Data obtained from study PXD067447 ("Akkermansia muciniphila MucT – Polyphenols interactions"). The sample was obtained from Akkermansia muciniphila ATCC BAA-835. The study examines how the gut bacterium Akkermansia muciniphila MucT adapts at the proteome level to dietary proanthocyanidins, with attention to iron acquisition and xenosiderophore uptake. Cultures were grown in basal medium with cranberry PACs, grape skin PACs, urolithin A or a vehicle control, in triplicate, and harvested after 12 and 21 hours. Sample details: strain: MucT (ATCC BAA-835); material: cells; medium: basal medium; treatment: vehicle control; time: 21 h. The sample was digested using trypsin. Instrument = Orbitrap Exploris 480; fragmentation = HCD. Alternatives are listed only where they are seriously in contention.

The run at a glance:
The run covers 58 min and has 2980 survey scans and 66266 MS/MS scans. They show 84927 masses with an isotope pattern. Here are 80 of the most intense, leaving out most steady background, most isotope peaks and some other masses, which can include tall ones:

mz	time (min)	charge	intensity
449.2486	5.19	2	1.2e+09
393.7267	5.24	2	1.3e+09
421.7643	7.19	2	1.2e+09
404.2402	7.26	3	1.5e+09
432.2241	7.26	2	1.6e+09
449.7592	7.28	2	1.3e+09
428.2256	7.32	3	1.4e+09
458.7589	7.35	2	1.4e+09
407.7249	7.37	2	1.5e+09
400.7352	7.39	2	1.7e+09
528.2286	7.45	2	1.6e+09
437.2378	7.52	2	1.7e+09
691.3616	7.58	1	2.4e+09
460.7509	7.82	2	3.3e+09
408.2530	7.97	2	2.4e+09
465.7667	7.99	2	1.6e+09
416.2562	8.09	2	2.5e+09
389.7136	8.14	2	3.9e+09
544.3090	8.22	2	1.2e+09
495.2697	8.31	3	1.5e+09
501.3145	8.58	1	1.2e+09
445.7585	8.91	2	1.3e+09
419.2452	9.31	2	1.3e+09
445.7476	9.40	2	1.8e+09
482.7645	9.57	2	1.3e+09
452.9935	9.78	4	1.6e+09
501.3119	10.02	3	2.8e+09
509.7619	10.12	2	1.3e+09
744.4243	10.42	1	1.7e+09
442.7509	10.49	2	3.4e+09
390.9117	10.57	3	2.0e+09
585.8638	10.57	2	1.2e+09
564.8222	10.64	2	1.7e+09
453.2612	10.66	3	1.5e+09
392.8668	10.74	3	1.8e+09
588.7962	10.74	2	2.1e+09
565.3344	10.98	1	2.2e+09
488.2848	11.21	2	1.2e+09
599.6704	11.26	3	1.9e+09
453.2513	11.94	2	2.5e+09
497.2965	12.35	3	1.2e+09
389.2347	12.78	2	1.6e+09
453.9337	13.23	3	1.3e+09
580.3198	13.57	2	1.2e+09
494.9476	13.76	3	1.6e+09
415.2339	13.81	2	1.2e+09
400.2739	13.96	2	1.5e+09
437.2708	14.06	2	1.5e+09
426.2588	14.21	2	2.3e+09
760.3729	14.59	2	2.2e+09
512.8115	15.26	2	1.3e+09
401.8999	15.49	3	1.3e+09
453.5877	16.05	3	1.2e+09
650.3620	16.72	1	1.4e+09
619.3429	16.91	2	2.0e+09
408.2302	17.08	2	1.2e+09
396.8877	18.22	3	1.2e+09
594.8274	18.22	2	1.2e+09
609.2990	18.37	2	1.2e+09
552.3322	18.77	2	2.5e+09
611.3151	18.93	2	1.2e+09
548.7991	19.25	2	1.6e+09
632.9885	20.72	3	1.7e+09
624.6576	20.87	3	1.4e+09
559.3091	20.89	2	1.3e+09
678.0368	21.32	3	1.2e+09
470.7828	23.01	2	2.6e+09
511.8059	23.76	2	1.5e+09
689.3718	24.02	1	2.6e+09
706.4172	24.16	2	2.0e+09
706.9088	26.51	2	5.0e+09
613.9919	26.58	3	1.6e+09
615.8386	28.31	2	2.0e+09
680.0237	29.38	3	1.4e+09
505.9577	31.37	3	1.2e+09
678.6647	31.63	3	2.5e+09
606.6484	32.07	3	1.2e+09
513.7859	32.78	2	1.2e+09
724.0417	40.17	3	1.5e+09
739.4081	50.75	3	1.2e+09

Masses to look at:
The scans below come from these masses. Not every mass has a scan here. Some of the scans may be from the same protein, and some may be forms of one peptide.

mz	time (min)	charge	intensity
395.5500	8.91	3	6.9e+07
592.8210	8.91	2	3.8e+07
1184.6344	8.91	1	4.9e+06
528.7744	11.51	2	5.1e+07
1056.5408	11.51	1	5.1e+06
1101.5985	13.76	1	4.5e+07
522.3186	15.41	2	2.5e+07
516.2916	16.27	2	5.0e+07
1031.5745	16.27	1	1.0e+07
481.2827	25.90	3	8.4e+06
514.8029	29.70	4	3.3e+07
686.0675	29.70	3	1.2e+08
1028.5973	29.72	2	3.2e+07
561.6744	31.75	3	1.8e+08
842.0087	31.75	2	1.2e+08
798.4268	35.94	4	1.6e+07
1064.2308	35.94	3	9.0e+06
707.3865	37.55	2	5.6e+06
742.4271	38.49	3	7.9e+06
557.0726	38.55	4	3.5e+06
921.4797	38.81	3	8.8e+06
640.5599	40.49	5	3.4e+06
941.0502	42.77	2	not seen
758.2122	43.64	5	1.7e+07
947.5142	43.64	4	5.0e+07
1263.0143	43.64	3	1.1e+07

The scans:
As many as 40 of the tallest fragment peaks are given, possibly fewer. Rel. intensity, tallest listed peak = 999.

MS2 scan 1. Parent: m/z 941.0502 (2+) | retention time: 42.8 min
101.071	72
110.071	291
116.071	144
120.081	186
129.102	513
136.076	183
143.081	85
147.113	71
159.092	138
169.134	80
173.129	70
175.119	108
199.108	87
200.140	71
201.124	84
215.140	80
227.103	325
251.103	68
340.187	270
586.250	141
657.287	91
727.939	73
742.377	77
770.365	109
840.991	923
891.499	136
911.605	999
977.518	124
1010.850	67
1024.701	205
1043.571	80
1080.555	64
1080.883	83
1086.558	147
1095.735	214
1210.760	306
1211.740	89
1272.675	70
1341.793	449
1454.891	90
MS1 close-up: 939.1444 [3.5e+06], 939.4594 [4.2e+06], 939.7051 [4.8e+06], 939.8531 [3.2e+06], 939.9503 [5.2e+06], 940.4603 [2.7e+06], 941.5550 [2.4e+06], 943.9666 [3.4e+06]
Ions assigned:
y8: 911.605
y15^2+: 840.991
y12: 1341.793
internal PE: 227.103
y11: 1210.760
internal PEI: 340.187
y10: 1095.735
y9: 1024.701
y16^2+: 891.499
y1: 175.119
y13: 1454.891
internal TP: 199.108
b2: 201.124
y13^2+: 727.939
a2: 173.129
Rank 1: VTPEIMDALPSLKLVVR (prob. 99%)
Protein: D-3-phosphoglycerate dehydrogenase (Amuc_0705, B2UQ07)

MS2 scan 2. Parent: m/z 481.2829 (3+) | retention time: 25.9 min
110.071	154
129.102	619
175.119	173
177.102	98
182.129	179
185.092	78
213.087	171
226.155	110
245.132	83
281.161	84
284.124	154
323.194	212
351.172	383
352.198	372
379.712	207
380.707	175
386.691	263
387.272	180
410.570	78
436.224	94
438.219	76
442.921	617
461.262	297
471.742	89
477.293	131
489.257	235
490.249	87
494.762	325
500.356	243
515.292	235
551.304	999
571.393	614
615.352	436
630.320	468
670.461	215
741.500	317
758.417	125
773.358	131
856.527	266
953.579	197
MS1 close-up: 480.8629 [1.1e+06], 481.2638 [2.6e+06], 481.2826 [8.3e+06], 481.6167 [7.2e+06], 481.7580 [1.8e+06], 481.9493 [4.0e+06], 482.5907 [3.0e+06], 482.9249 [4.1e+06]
Ions assigned: none
Rank 1: none found

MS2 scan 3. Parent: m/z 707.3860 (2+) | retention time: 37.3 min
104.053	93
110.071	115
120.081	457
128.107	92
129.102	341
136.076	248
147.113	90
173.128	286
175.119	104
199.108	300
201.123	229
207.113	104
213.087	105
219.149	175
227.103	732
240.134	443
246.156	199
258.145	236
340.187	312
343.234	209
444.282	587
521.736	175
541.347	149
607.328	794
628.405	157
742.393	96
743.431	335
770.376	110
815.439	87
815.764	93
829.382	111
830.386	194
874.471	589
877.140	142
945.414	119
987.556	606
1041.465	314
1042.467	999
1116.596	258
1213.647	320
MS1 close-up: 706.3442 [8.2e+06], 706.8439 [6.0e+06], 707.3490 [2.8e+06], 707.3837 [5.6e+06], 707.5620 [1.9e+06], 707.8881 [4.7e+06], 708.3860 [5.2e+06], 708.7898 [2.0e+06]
Compared with scan 1, this peptide measures about 467.33 Da lighter. The peaks in common include that scan's b2. Moved by the same mass: scan 1's y8 to 444.282 (y4 here), y10 to 628.405 (y6 here), y11 to 743.431 (y7 here), y12 to 874.471 (y8 here), y13 to 987.556 (y9 here).
Ions assigned:
y11^2+: 607.328
y9: 987.556
y8: 874.471
y4: 444.282
y1-H2O: 129.102
y7: 743.431
y11: 1213.647
internal PEI: 340.187
a2: 173.128
y10: 1116.596
b2: 201.123
y6: 628.405
immonium M: 104.053
y1: 147.113
Rank 1: VTPEIMDALPSLK (prob. 99%)
Protein: D-3-phosphoglycerate dehydrogenase (Amuc_0705, B2UQ07)

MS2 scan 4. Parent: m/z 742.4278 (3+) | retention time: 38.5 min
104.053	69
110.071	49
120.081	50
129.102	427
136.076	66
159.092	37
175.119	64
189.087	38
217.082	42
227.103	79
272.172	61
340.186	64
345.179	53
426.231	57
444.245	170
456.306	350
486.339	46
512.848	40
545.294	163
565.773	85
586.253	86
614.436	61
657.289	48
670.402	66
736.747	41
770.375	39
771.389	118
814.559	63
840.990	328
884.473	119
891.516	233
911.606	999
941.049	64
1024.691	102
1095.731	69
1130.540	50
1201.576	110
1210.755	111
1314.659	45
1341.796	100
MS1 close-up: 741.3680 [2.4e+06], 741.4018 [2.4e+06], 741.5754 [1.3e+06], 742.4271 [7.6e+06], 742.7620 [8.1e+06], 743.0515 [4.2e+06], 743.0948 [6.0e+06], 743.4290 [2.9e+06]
Against scan 1, this peptide measures about 344.18 Da heavier. The peaks in common include scan 1's y1, y8, y9, y10, y11, y12, y15^2+ and y16^2+. Moved by the same mass: that scan's b2 to 545.294 (b5 here).
Ions assigned:
y8: 911.606
y8^2+: 456.306
y15^2+: 840.990
y16^2+: 891.516
b4: 444.245
b5: 545.294
b8: 884.473
b7: 771.389
y11: 1210.755
b11: 1201.576
y9: 1024.691
y12: 1341.796
internal PEIMD: 586.253
b10^2+: 565.773
internal PE: 227.103
immonium M: 104.053
y10: 1095.731
y18^3+: 670.402
y1: 175.119
y17^2+: 941.049
internal PEI: 340.186
y7: 814.559
y5: 614.436
b4-H2O: 426.231
b3: 345.179
b10: 1130.540
internal PEIMDA: 657.289
y4: 486.339
b12: 1314.659
b2: 217.082
precursor-NH3^3+: 736.747
y9^2+: 512.848
a2: 189.087
Rank 1: SEKVTPEIMDALPSLKLVVR (prob. 99%)
Protein: D-3-phosphoglycerate dehydrogenase (Amuc_0705, B2UQ07)

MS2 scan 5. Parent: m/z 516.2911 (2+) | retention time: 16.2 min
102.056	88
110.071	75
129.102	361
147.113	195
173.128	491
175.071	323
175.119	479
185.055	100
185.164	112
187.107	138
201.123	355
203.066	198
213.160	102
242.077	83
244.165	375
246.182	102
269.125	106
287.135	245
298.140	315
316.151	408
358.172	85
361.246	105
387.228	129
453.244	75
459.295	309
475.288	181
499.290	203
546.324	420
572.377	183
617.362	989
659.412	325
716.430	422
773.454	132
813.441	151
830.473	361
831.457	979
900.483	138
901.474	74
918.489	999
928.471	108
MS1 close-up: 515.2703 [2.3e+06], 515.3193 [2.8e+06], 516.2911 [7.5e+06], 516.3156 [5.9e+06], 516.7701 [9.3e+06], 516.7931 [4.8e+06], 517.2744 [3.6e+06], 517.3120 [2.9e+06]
Ions assigned:
y9: 918.489
y6: 617.362
y8: 831.457
a2: 173.128
y7: 716.430
y5: 546.324
b3: 316.151
y1-H2O: 129.102
b2: 201.123
b3-H2O: 298.140
internal ANT: 287.135
y1: 147.113
y4: 475.288
y8-H2O: 813.441
y9-H2O: 900.483
internal ANT-H2O: 269.125
y3: 361.246
internal AANT: 358.172
Rank 1: LSDVAANTLK (prob. 99%)
Protein: D-3-phosphoglycerate dehydrogenase (Amuc_0705, B2UQ07)
Probably mixed in: DSGNSLGGVVK (2+, m/z 516.77): b2 203.066, y2 246.182, y5 459.295, y6 572.377, y7 659.412, y8 773.454, y9 830.473

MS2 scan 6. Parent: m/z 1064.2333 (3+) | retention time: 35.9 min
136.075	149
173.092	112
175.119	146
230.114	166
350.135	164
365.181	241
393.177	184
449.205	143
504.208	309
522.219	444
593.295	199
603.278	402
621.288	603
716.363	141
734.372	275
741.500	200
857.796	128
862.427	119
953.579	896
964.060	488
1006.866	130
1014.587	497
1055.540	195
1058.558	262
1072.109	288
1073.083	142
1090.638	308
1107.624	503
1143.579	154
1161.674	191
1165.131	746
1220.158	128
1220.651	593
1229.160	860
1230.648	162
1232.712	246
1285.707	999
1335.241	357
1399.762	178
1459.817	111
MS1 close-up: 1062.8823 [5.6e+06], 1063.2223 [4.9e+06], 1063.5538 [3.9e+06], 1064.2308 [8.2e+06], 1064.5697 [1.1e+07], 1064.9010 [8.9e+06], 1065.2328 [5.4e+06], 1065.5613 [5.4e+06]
Ions assigned:
y24^2+: 1285.707
y9: 953.579
y23^2+: 1229.160
y22^2+: 1165.131
b6: 621.288
y23-NH3^2+: 1220.651
y21^2+: 1107.624
y19^2+: 1014.587
y18^2+: 964.060
b5: 522.219
b6-H2O: 603.278
y25^2+: 1335.241
b5-H2O: 504.208
y10: 1090.638
b7: 734.372
precursor-NH3^3+: 1058.558
y12: 1232.712
a4: 365.181
y7: 741.500
a6: 593.295
y11: 1161.674
b4: 393.177
y26^2+: 1399.762
b3: 230.114
internal GYE: 350.135
immonium Y: 136.075
y1: 175.119
internal GYEV: 449.205
b7-H2O: 716.363
y28^3+: 1006.866
y23-H2O^2+: 1220.158
b8: 862.427
b2: 173.092
Rank 1: TAGYEVIQDADTPLEKQVAAHPDAVALIVR (prob. 99%)
Protein: D-3-phosphoglycerate dehydrogenase (Amuc_0705, B2UQ07)

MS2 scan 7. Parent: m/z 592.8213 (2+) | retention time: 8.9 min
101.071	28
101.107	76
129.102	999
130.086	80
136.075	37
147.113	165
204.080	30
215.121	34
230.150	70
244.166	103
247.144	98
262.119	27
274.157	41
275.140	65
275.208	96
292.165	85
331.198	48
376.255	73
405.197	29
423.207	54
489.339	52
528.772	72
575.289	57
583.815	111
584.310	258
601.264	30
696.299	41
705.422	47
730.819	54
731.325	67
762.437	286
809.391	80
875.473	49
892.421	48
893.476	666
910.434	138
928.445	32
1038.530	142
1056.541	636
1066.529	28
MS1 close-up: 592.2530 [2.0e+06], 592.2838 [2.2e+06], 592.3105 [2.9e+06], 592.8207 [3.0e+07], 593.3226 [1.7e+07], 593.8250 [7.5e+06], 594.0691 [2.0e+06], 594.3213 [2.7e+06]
Ions assigned:
y1-H2O: 129.102
y8: 893.476
y9: 1056.541
y7: 762.437
precursor-NH3^2+: 584.310
y1: 147.113
b9: 1038.530
b8: 910.434
precursor-H2O^2+: 583.815
y2: 275.208
b2: 292.165
b7: 809.391
y1-NH3: 130.086
a1: 101.107
y3: 376.255
y9^2+: 528.772
internal TK: 230.150
b2-NH3: 275.140
b3: 423.207
y4: 489.339
y8-H2O: 875.473
b8-H2O: 892.421
b2-H2O: 274.157
b6: 696.299
immonium Y: 136.075
b7^2+: 405.197
Rank 1: KYMGSELTKK (prob. 99%)
Protein: D-3-phosphoglycerate dehydrogenase (Amuc_0705, B2UQ07)

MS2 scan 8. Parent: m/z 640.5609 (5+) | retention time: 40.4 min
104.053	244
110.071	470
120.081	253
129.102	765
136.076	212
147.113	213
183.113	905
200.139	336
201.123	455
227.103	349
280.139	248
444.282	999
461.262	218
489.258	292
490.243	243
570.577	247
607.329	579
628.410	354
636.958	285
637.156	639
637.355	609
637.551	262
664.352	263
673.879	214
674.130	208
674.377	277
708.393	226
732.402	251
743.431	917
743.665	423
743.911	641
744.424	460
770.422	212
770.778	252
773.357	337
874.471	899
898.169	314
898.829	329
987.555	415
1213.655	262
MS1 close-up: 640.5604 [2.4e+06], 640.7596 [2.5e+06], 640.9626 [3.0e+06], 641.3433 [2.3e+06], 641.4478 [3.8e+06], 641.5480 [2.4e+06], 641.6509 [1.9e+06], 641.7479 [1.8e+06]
Compared with scan 3, this peptide measures about 1785.01 Da heavier. The peaks in common include that scan's y1, y4, y7, y8, y9, y11 and y11^2+.
Ions assigned:
y4: 444.282
y7: 743.431
internal VT-H2O: 183.113
y8: 874.471
y1-H2O: 129.102
precursor-NH3^5+: 637.156
precursor-NH3^5+ 13C: 637.355
y11^2+: 607.329
immonium H: 110.071
internal VT: 201.123
y9: 987.555
internal PE: 227.103
b8-NH3: 773.357
a2: 200.139
y25^3+: 898.169
b5-H2O: 489.258
precursor-H2O^5+: 636.958
precursor-NH3^5+ 13C2: 637.551
y11: 1213.655
y21^3+: 770.778
internal AAH: 280.139
immonium M: 104.053
b5-NH3: 490.243
y1: 147.113
Rank 1: QVAAHPDAVALIVRSEKVTPEIMDALPSLK (prob. 90%)
Protein: D-3-phosphoglycerate dehydrogenase (Amuc_0705, B2UQ07)

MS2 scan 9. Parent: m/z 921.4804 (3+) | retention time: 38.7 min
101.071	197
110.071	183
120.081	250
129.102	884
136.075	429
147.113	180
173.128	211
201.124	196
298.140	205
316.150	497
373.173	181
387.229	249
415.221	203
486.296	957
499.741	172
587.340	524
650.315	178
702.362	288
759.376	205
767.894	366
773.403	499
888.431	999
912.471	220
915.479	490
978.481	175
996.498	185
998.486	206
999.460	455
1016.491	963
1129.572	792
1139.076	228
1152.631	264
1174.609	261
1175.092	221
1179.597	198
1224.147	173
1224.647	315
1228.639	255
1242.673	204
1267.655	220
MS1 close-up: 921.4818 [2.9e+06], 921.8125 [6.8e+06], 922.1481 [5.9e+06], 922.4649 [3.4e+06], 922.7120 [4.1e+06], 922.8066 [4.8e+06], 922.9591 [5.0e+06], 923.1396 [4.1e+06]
Against scan 5, this peptide measures about 1730.85 Da heavier. Recurring here: that scan's b2, b3 and y1.
Ions assigned:
y8: 888.431
y9: 1016.491
y4: 486.296
y1-H2O: 129.102
y10: 1129.572
y5: 587.340
y7: 773.403
b3: 316.150
precursor-H2O^3+: 915.479
y9-NH3: 999.460
immonium Y: 136.075
b15^2+: 767.894
b13-H2O: 1224.647
y6: 702.362
y22^2+: 1174.609
y11: 1228.639
b22^2+: 1139.076
a2: 173.128
y9-H2O: 998.486
b3-H2O: 298.140
b15-NH3^2+: 759.376
b13: 1242.673
b4: 415.221
immonium Q: 101.071
b2: 201.124
internal SDVA: 373.173
y1: 147.113
y23^2+: 1224.147
y9-H2O^2+: 499.741
Rank 1: LSDVAANTLKTAGYEVIQDADTPLEK (prob. 99%)
Protein: D-3-phosphoglycerate dehydrogenase (Amuc_0705, B2UQ07)

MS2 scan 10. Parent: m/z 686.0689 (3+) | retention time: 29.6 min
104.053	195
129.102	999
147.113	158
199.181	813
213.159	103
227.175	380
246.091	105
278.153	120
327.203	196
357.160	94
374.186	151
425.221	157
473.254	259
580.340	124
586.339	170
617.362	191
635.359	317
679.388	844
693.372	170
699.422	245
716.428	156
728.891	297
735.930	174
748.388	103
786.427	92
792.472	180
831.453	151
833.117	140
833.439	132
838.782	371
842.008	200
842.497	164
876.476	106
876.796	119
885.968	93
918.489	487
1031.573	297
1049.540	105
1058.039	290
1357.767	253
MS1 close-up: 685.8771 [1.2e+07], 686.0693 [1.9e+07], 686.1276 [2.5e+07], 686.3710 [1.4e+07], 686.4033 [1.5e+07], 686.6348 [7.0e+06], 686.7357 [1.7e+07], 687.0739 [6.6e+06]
Relative to scan 5, the neutral mass is about 1024.62 Da heavier. Recurring here: that scan's y1, y6, y7, y8 and y9.
Ions assigned:
y1-H2O: 129.102
y13^2+: 679.388
internal LI-CO: 199.181
y9: 918.489
internal LI: 227.175
y10: 1031.573
b4: 473.254
y13: 1357.767
b6: 699.422
y16^2+: 842.008
internal PTK: 327.203
immonium M: 104.053
y6: 617.362
y15^2+: 792.472
y14^2+: 735.930
b5: 586.339
y1: 147.113
y7: 716.428
y8: 831.453
b3: 374.186
y11^2+: 580.340
b2: 246.091
internal VL: 213.159
b3-NH3: 357.160
Rank 1: MNKVLIPTKLSDVAANTLK (prob. 99%)
Protein: D-3-phosphoglycerate dehydrogenase (Amuc_0705, B2UQ07)

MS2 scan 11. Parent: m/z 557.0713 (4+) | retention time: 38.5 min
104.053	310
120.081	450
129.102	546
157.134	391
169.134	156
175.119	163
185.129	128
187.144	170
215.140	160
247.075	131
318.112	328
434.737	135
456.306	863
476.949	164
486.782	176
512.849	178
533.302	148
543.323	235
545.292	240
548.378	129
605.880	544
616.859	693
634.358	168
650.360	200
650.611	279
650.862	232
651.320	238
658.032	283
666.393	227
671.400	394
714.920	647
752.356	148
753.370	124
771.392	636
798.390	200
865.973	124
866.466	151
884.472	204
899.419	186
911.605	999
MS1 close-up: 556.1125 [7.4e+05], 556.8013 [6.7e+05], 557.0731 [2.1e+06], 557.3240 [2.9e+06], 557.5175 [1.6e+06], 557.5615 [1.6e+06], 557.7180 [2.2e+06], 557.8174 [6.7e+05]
The same neutral mass as scan 4, at another charge and at about the same time. Recurring here: scan 4's b5, b7, b8, y1, y8, y8^2+ and y9^2+.
Ions assigned:
y8: 911.605
y8^2+: 456.306
b7: 771.392
y11^2+: 605.880
y12^2+: 671.400
internal AL-CO: 157.134
internal MDA: 318.112
immonium M: 104.053
b5: 545.292
b8: 884.472
y9^2+: 512.849
y1: 175.119
b8-H2O: 866.466
internal MD: 247.075
internal AL: 185.129
Rank 1: SEKVTPEIMDALPSLKLVVR (prob. 90%)
Protein: D-3-phosphoglycerate dehydrogenase (Amuc_0705, B2UQ07)

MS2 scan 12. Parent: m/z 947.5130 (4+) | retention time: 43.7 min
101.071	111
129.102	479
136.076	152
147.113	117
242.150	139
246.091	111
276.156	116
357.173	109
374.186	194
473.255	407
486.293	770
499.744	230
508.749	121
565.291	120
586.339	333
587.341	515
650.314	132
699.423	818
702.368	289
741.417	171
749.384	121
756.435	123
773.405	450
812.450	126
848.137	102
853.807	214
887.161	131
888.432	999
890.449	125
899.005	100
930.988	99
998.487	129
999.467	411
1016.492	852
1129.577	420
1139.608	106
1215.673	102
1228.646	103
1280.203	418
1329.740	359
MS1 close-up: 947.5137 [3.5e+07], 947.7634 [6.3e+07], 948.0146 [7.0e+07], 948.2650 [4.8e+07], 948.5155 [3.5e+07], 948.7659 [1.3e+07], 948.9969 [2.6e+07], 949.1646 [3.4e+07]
Compared with scan 9, this peptide measures about 1024.60 Da heavier. Shared peaks include scan 9's y4, y5, y6, y7, y8, y9, y10 and y11. Moved by the same mass, divided by the ion's charge: scan 9's b15^2+ to 1280.203 (b24^2+ here).
Ions assigned:
y8: 888.432
y9: 1016.492
b6: 699.423
y4: 486.293
y5: 587.341
y1-H2O: 129.102
y7: 773.405
y10: 1129.577
b24^2+: 1280.203
y9-NH3: 999.467
b4: 473.255
b25^2+: 1329.740
b5: 586.339
y6: 702.368
y9-H2O^2+: 499.744
b24^3+: 853.807
b3: 374.186
immonium Y: 136.076
internal IQ: 242.150
y9-H2O: 998.487
b22^3+: 756.435
y9^2+: 508.749
y10^2+: 565.291
y1: 147.113
y2: 276.156
b2: 246.091
immonium Q: 101.071
y11: 1228.646
b23^2+: 1215.673
b17^2+: 899.005
Rank 1: MNKVLIPTKLSDVAANTLKTAGYEVIQDADTPLEK (prob. 99%)
Protein: D-3-phosphoglycerate dehydrogenase (Amuc_0705, B2UQ07)

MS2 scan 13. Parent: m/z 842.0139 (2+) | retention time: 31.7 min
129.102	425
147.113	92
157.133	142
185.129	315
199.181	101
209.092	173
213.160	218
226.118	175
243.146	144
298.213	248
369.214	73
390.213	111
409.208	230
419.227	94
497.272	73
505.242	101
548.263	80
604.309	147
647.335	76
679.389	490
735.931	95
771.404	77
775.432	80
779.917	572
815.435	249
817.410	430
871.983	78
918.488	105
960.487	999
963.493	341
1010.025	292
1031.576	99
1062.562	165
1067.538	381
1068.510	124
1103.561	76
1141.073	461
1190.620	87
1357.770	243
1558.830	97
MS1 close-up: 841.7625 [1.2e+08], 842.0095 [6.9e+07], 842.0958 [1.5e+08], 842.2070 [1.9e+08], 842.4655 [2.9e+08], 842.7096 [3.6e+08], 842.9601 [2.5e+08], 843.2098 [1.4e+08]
Relative to scan 10, this peptide measures about 373.17 Da lighter. Recurring here: that scan's y1, y9, y10, y13, y13^2+ and y14^2+.
Ions assigned:
y13^2+: 679.389
y1-H2O: 129.102
y13: 1357.770
b2: 213.160
y9: 918.488
y10: 1031.576
y14^2+: 735.931
y1: 147.113
Rank 1: VLIPTKLSDVAANTLK (prob. 90%)
Protein: D-3-phosphoglycerate dehydrogenase (Amuc_0705, B2UQ07)
Probably mixed in: IALIEYKDGEKSYILAPTGLQVGMKVESGQK (4+, m/z 842.21): b2 185.129, b3 298.213, y4 419.227, y6 647.335, y7 775.432, y9 963.493, y10 1062.562, y11 1190.620, y15 1558.830

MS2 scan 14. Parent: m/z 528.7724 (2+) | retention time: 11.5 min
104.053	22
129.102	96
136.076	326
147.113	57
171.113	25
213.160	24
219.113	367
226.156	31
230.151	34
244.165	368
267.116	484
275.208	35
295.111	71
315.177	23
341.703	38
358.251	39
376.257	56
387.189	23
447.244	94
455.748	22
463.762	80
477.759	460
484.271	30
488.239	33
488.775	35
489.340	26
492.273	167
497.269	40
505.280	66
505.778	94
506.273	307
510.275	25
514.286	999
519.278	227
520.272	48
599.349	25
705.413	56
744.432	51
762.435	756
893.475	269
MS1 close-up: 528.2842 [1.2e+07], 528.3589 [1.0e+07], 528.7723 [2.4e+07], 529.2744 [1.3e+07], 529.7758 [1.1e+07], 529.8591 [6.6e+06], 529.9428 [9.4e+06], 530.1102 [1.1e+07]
Relative to scan 7, the neutral mass is about 128.10 Da lighter. The peaks in common include scan 7's y1, y2, y3, y4, y7 and y8. Moved by the same mass: that scan's b3 to 295.111 (b2 here).
Ions assigned:
y7: 762.435
a2: 267.116
immonium Y: 136.076
y8: 893.475
y1-H2O: 129.102
y8^2+: 447.244
b2: 295.111
y1: 147.113
y3: 376.257
y6: 705.413
y7-H2O: 744.432
y2: 275.208
y4: 489.340
internal GSEL: 387.189
immonium M: 104.053
Rank 1: YMGSELTKK (prob. 99%)
Protein: D-3-phosphoglycerate dehydrogenase (Amuc_0705, B2UQ07)

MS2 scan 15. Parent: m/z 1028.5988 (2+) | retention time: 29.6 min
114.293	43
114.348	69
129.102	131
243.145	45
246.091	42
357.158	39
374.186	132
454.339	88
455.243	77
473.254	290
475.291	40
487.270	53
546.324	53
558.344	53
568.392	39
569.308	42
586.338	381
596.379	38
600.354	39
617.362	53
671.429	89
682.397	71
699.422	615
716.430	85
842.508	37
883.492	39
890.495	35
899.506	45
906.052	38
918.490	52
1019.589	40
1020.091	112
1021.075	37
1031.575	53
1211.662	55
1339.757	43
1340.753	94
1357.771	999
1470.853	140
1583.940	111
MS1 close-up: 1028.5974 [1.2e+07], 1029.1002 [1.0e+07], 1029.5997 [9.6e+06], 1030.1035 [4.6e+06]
The same neutral mass as scan 10, in a different charge state and at about the same time. Shared peaks include scan 10's b4, b5, b6, y6, y7, y9, y10 and y13.
Ions assigned:
y13: 1357.771
b6: 699.422
b5: 586.338
b4: 473.254
y14: 1470.853
b3: 374.186
y1-H2O: 129.102
precursor-NH3^2+: 1020.091
y15: 1583.940
b12: 1340.753
a6: 671.429
internal KVLI: 454.339
y7: 716.430
b4-H2O: 455.243
b6-NH3: 682.397
y10: 1031.575
a5: 558.344
y5: 546.324
y6: 617.362
y9: 918.490
internal NK: 243.145
y13-H2O: 1339.757
b2: 246.091
b5-NH3: 569.308
y4: 475.291
precursor-H2O^2+: 1019.589
b3-NH3: 357.158
y17^2+: 906.052
b17-NH3^2+: 890.495
Rank 1: MNKVLIPTKLSDVAANTLK (prob. 99%)
Protein: D-3-phosphoglycerate dehydrogenase (Amuc_0705, B2UQ07)

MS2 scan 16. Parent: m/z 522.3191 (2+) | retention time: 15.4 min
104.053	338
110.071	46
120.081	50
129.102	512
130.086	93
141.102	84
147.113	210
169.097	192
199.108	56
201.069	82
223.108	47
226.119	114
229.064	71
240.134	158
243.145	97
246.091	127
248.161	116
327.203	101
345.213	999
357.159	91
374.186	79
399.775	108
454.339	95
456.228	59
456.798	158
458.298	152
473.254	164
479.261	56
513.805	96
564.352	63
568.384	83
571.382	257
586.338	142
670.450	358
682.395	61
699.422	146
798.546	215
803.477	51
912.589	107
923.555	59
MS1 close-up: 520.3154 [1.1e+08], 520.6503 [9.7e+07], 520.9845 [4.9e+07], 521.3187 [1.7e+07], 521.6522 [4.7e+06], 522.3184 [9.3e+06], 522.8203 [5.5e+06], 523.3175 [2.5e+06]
Against scan 15, this peptide measures about 1012.56 Da lighter. Shared peaks include scan 15's b2, b3, b4, b5 and b6. Shifted by that mass, divided by the ion's charge: that scan's y13 to 345.213 (y3 here), y14 to 458.298 (y4 here), y15 to 571.382 (y5 here), y17^2+ to 399.775 (y7^2+ here).
Ions assigned:
y3: 345.213
y1-H2O: 129.102
y6: 670.450
immonium M: 104.053
y5: 571.382
y7: 798.546
y1: 147.113
b4: 473.254
y8^2+: 456.798
y4: 458.298
b6: 699.422
b5: 586.338
b2: 246.091
y2: 248.161
y7^2+: 399.775
y8: 912.589
y3-H2O: 327.203
internal NK: 243.145
precursor-NH3^2+: 513.805
internal KVLI: 454.339
y1-NH3: 130.086
b3-NH3: 357.159
b3: 374.186
b2-NH3: 229.064
b6-NH3: 682.395
b4-NH3: 456.228
internal PT: 199.108
Rank 1: MNKVLIPTK (prob. 99%)
Protein: D-3-phosphoglycerate dehydrogenase (Amuc_0705, B2UQ07)

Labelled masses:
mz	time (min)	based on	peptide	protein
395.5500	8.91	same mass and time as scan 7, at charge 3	KYMGSELTKK	D-3-phosphoglycerate dehydrogenase (B2UQ07)
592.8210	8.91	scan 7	KYMGSELTKK	D-3-phosphoglycerate dehydrogenase (B2UQ07)
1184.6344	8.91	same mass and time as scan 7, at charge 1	KYMGSELTKK	D-3-phosphoglycerate dehydrogenase (B2UQ07)
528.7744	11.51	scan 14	YMGSELTKK	D-3-phosphoglycerate dehydrogenase (B2UQ07)
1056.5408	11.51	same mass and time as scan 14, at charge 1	YMGSELTKK	D-3-phosphoglycerate dehydrogenase (B2UQ07)
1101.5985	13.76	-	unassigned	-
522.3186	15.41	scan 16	MNKVLIPTK	D-3-phosphoglycerate dehydrogenase (B2UQ07)
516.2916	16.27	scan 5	LSDVAANTLK	D-3-phosphoglycerate dehydrogenase (B2UQ07)
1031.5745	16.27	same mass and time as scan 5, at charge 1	LSDVAANTLK	D-3-phosphoglycerate dehydrogenase (B2UQ07)
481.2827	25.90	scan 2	unassigned	-
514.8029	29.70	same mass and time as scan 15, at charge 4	MNKVLIPTKLSDVAANTLK	D-3-phosphoglycerate dehydrogenase (B2UQ07)
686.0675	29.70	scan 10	MNKVLIPTKLSDVAANTLK	D-3-phosphoglycerate dehydrogenase (B2UQ07)
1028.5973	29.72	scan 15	MNKVLIPTKLSDVAANTLK	D-3-phosphoglycerate dehydrogenase (B2UQ07)
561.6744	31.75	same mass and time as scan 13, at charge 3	VLIPTKLSDVAANTLK	D-3-phosphoglycerate dehydrogenase (B2UQ07)
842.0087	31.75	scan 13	VLIPTKLSDVAANTLK	D-3-phosphoglycerate dehydrogenase (B2UQ07)
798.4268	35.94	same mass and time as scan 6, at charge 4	TAGYEVIQDADTPLEKQVAAHPDAVALIVR	D-3-phosphoglycerate dehydrogenase (B2UQ07)
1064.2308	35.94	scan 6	TAGYEVIQDADTPLEKQVAAHPDAVALIVR	D-3-phosphoglycerate dehydrogenase (B2UQ07)
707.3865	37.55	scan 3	VTPEIMDALPSLK	D-3-phosphoglycerate dehydrogenase (B2UQ07)
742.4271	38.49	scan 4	SEKVTPEIMDALPSLKLVVR	D-3-phosphoglycerate dehydrogenase (B2UQ07)
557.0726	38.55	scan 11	SEKVTPEIMDALPSLKLVVR	D-3-phosphoglycerate dehydrogenase (B2UQ07)
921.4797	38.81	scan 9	LSDVAANTLKTAGYEVIQDADTPLEK	D-3-phosphoglycerate dehydrogenase (B2UQ07)
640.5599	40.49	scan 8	QVAAHPDAVALIVRSEKVTPEIMDALPSLK	D-3-phosphoglycerate dehydrogenase (B2UQ07)
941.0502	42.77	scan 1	VTPEIMDALPSLKLVVR	D-3-phosphoglycerate dehydrogenase (B2UQ07)
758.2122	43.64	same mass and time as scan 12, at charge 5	MNKVLIPTKLSDVAANTLKTAGYEVIQDADTPLEK	D-3-phosphoglycerate dehydrogenase (B2UQ07)
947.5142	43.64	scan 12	MNKVLIPTKLSDVAANTLKTAGYEVIQDADTPLEK	D-3-phosphoglycerate dehydrogenase (B2UQ07)
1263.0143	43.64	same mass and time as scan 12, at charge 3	MNKVLIPTKLSDVAANTLKTAGYEVIQDADTPLEK	D-3-phosphoglycerate dehydrogenase (B2UQ07)

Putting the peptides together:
- Scans 1, 3, 4, 5, 6, 7, 8, 9, 10, 11, 12, 13, 14, 15 and 16: 13 peptides of D-3-phosphoglycerate dehydrogenase (Amuc_0705, B2UQ07). These scans cover residues 1-69 and 131-140 of its 523 residues.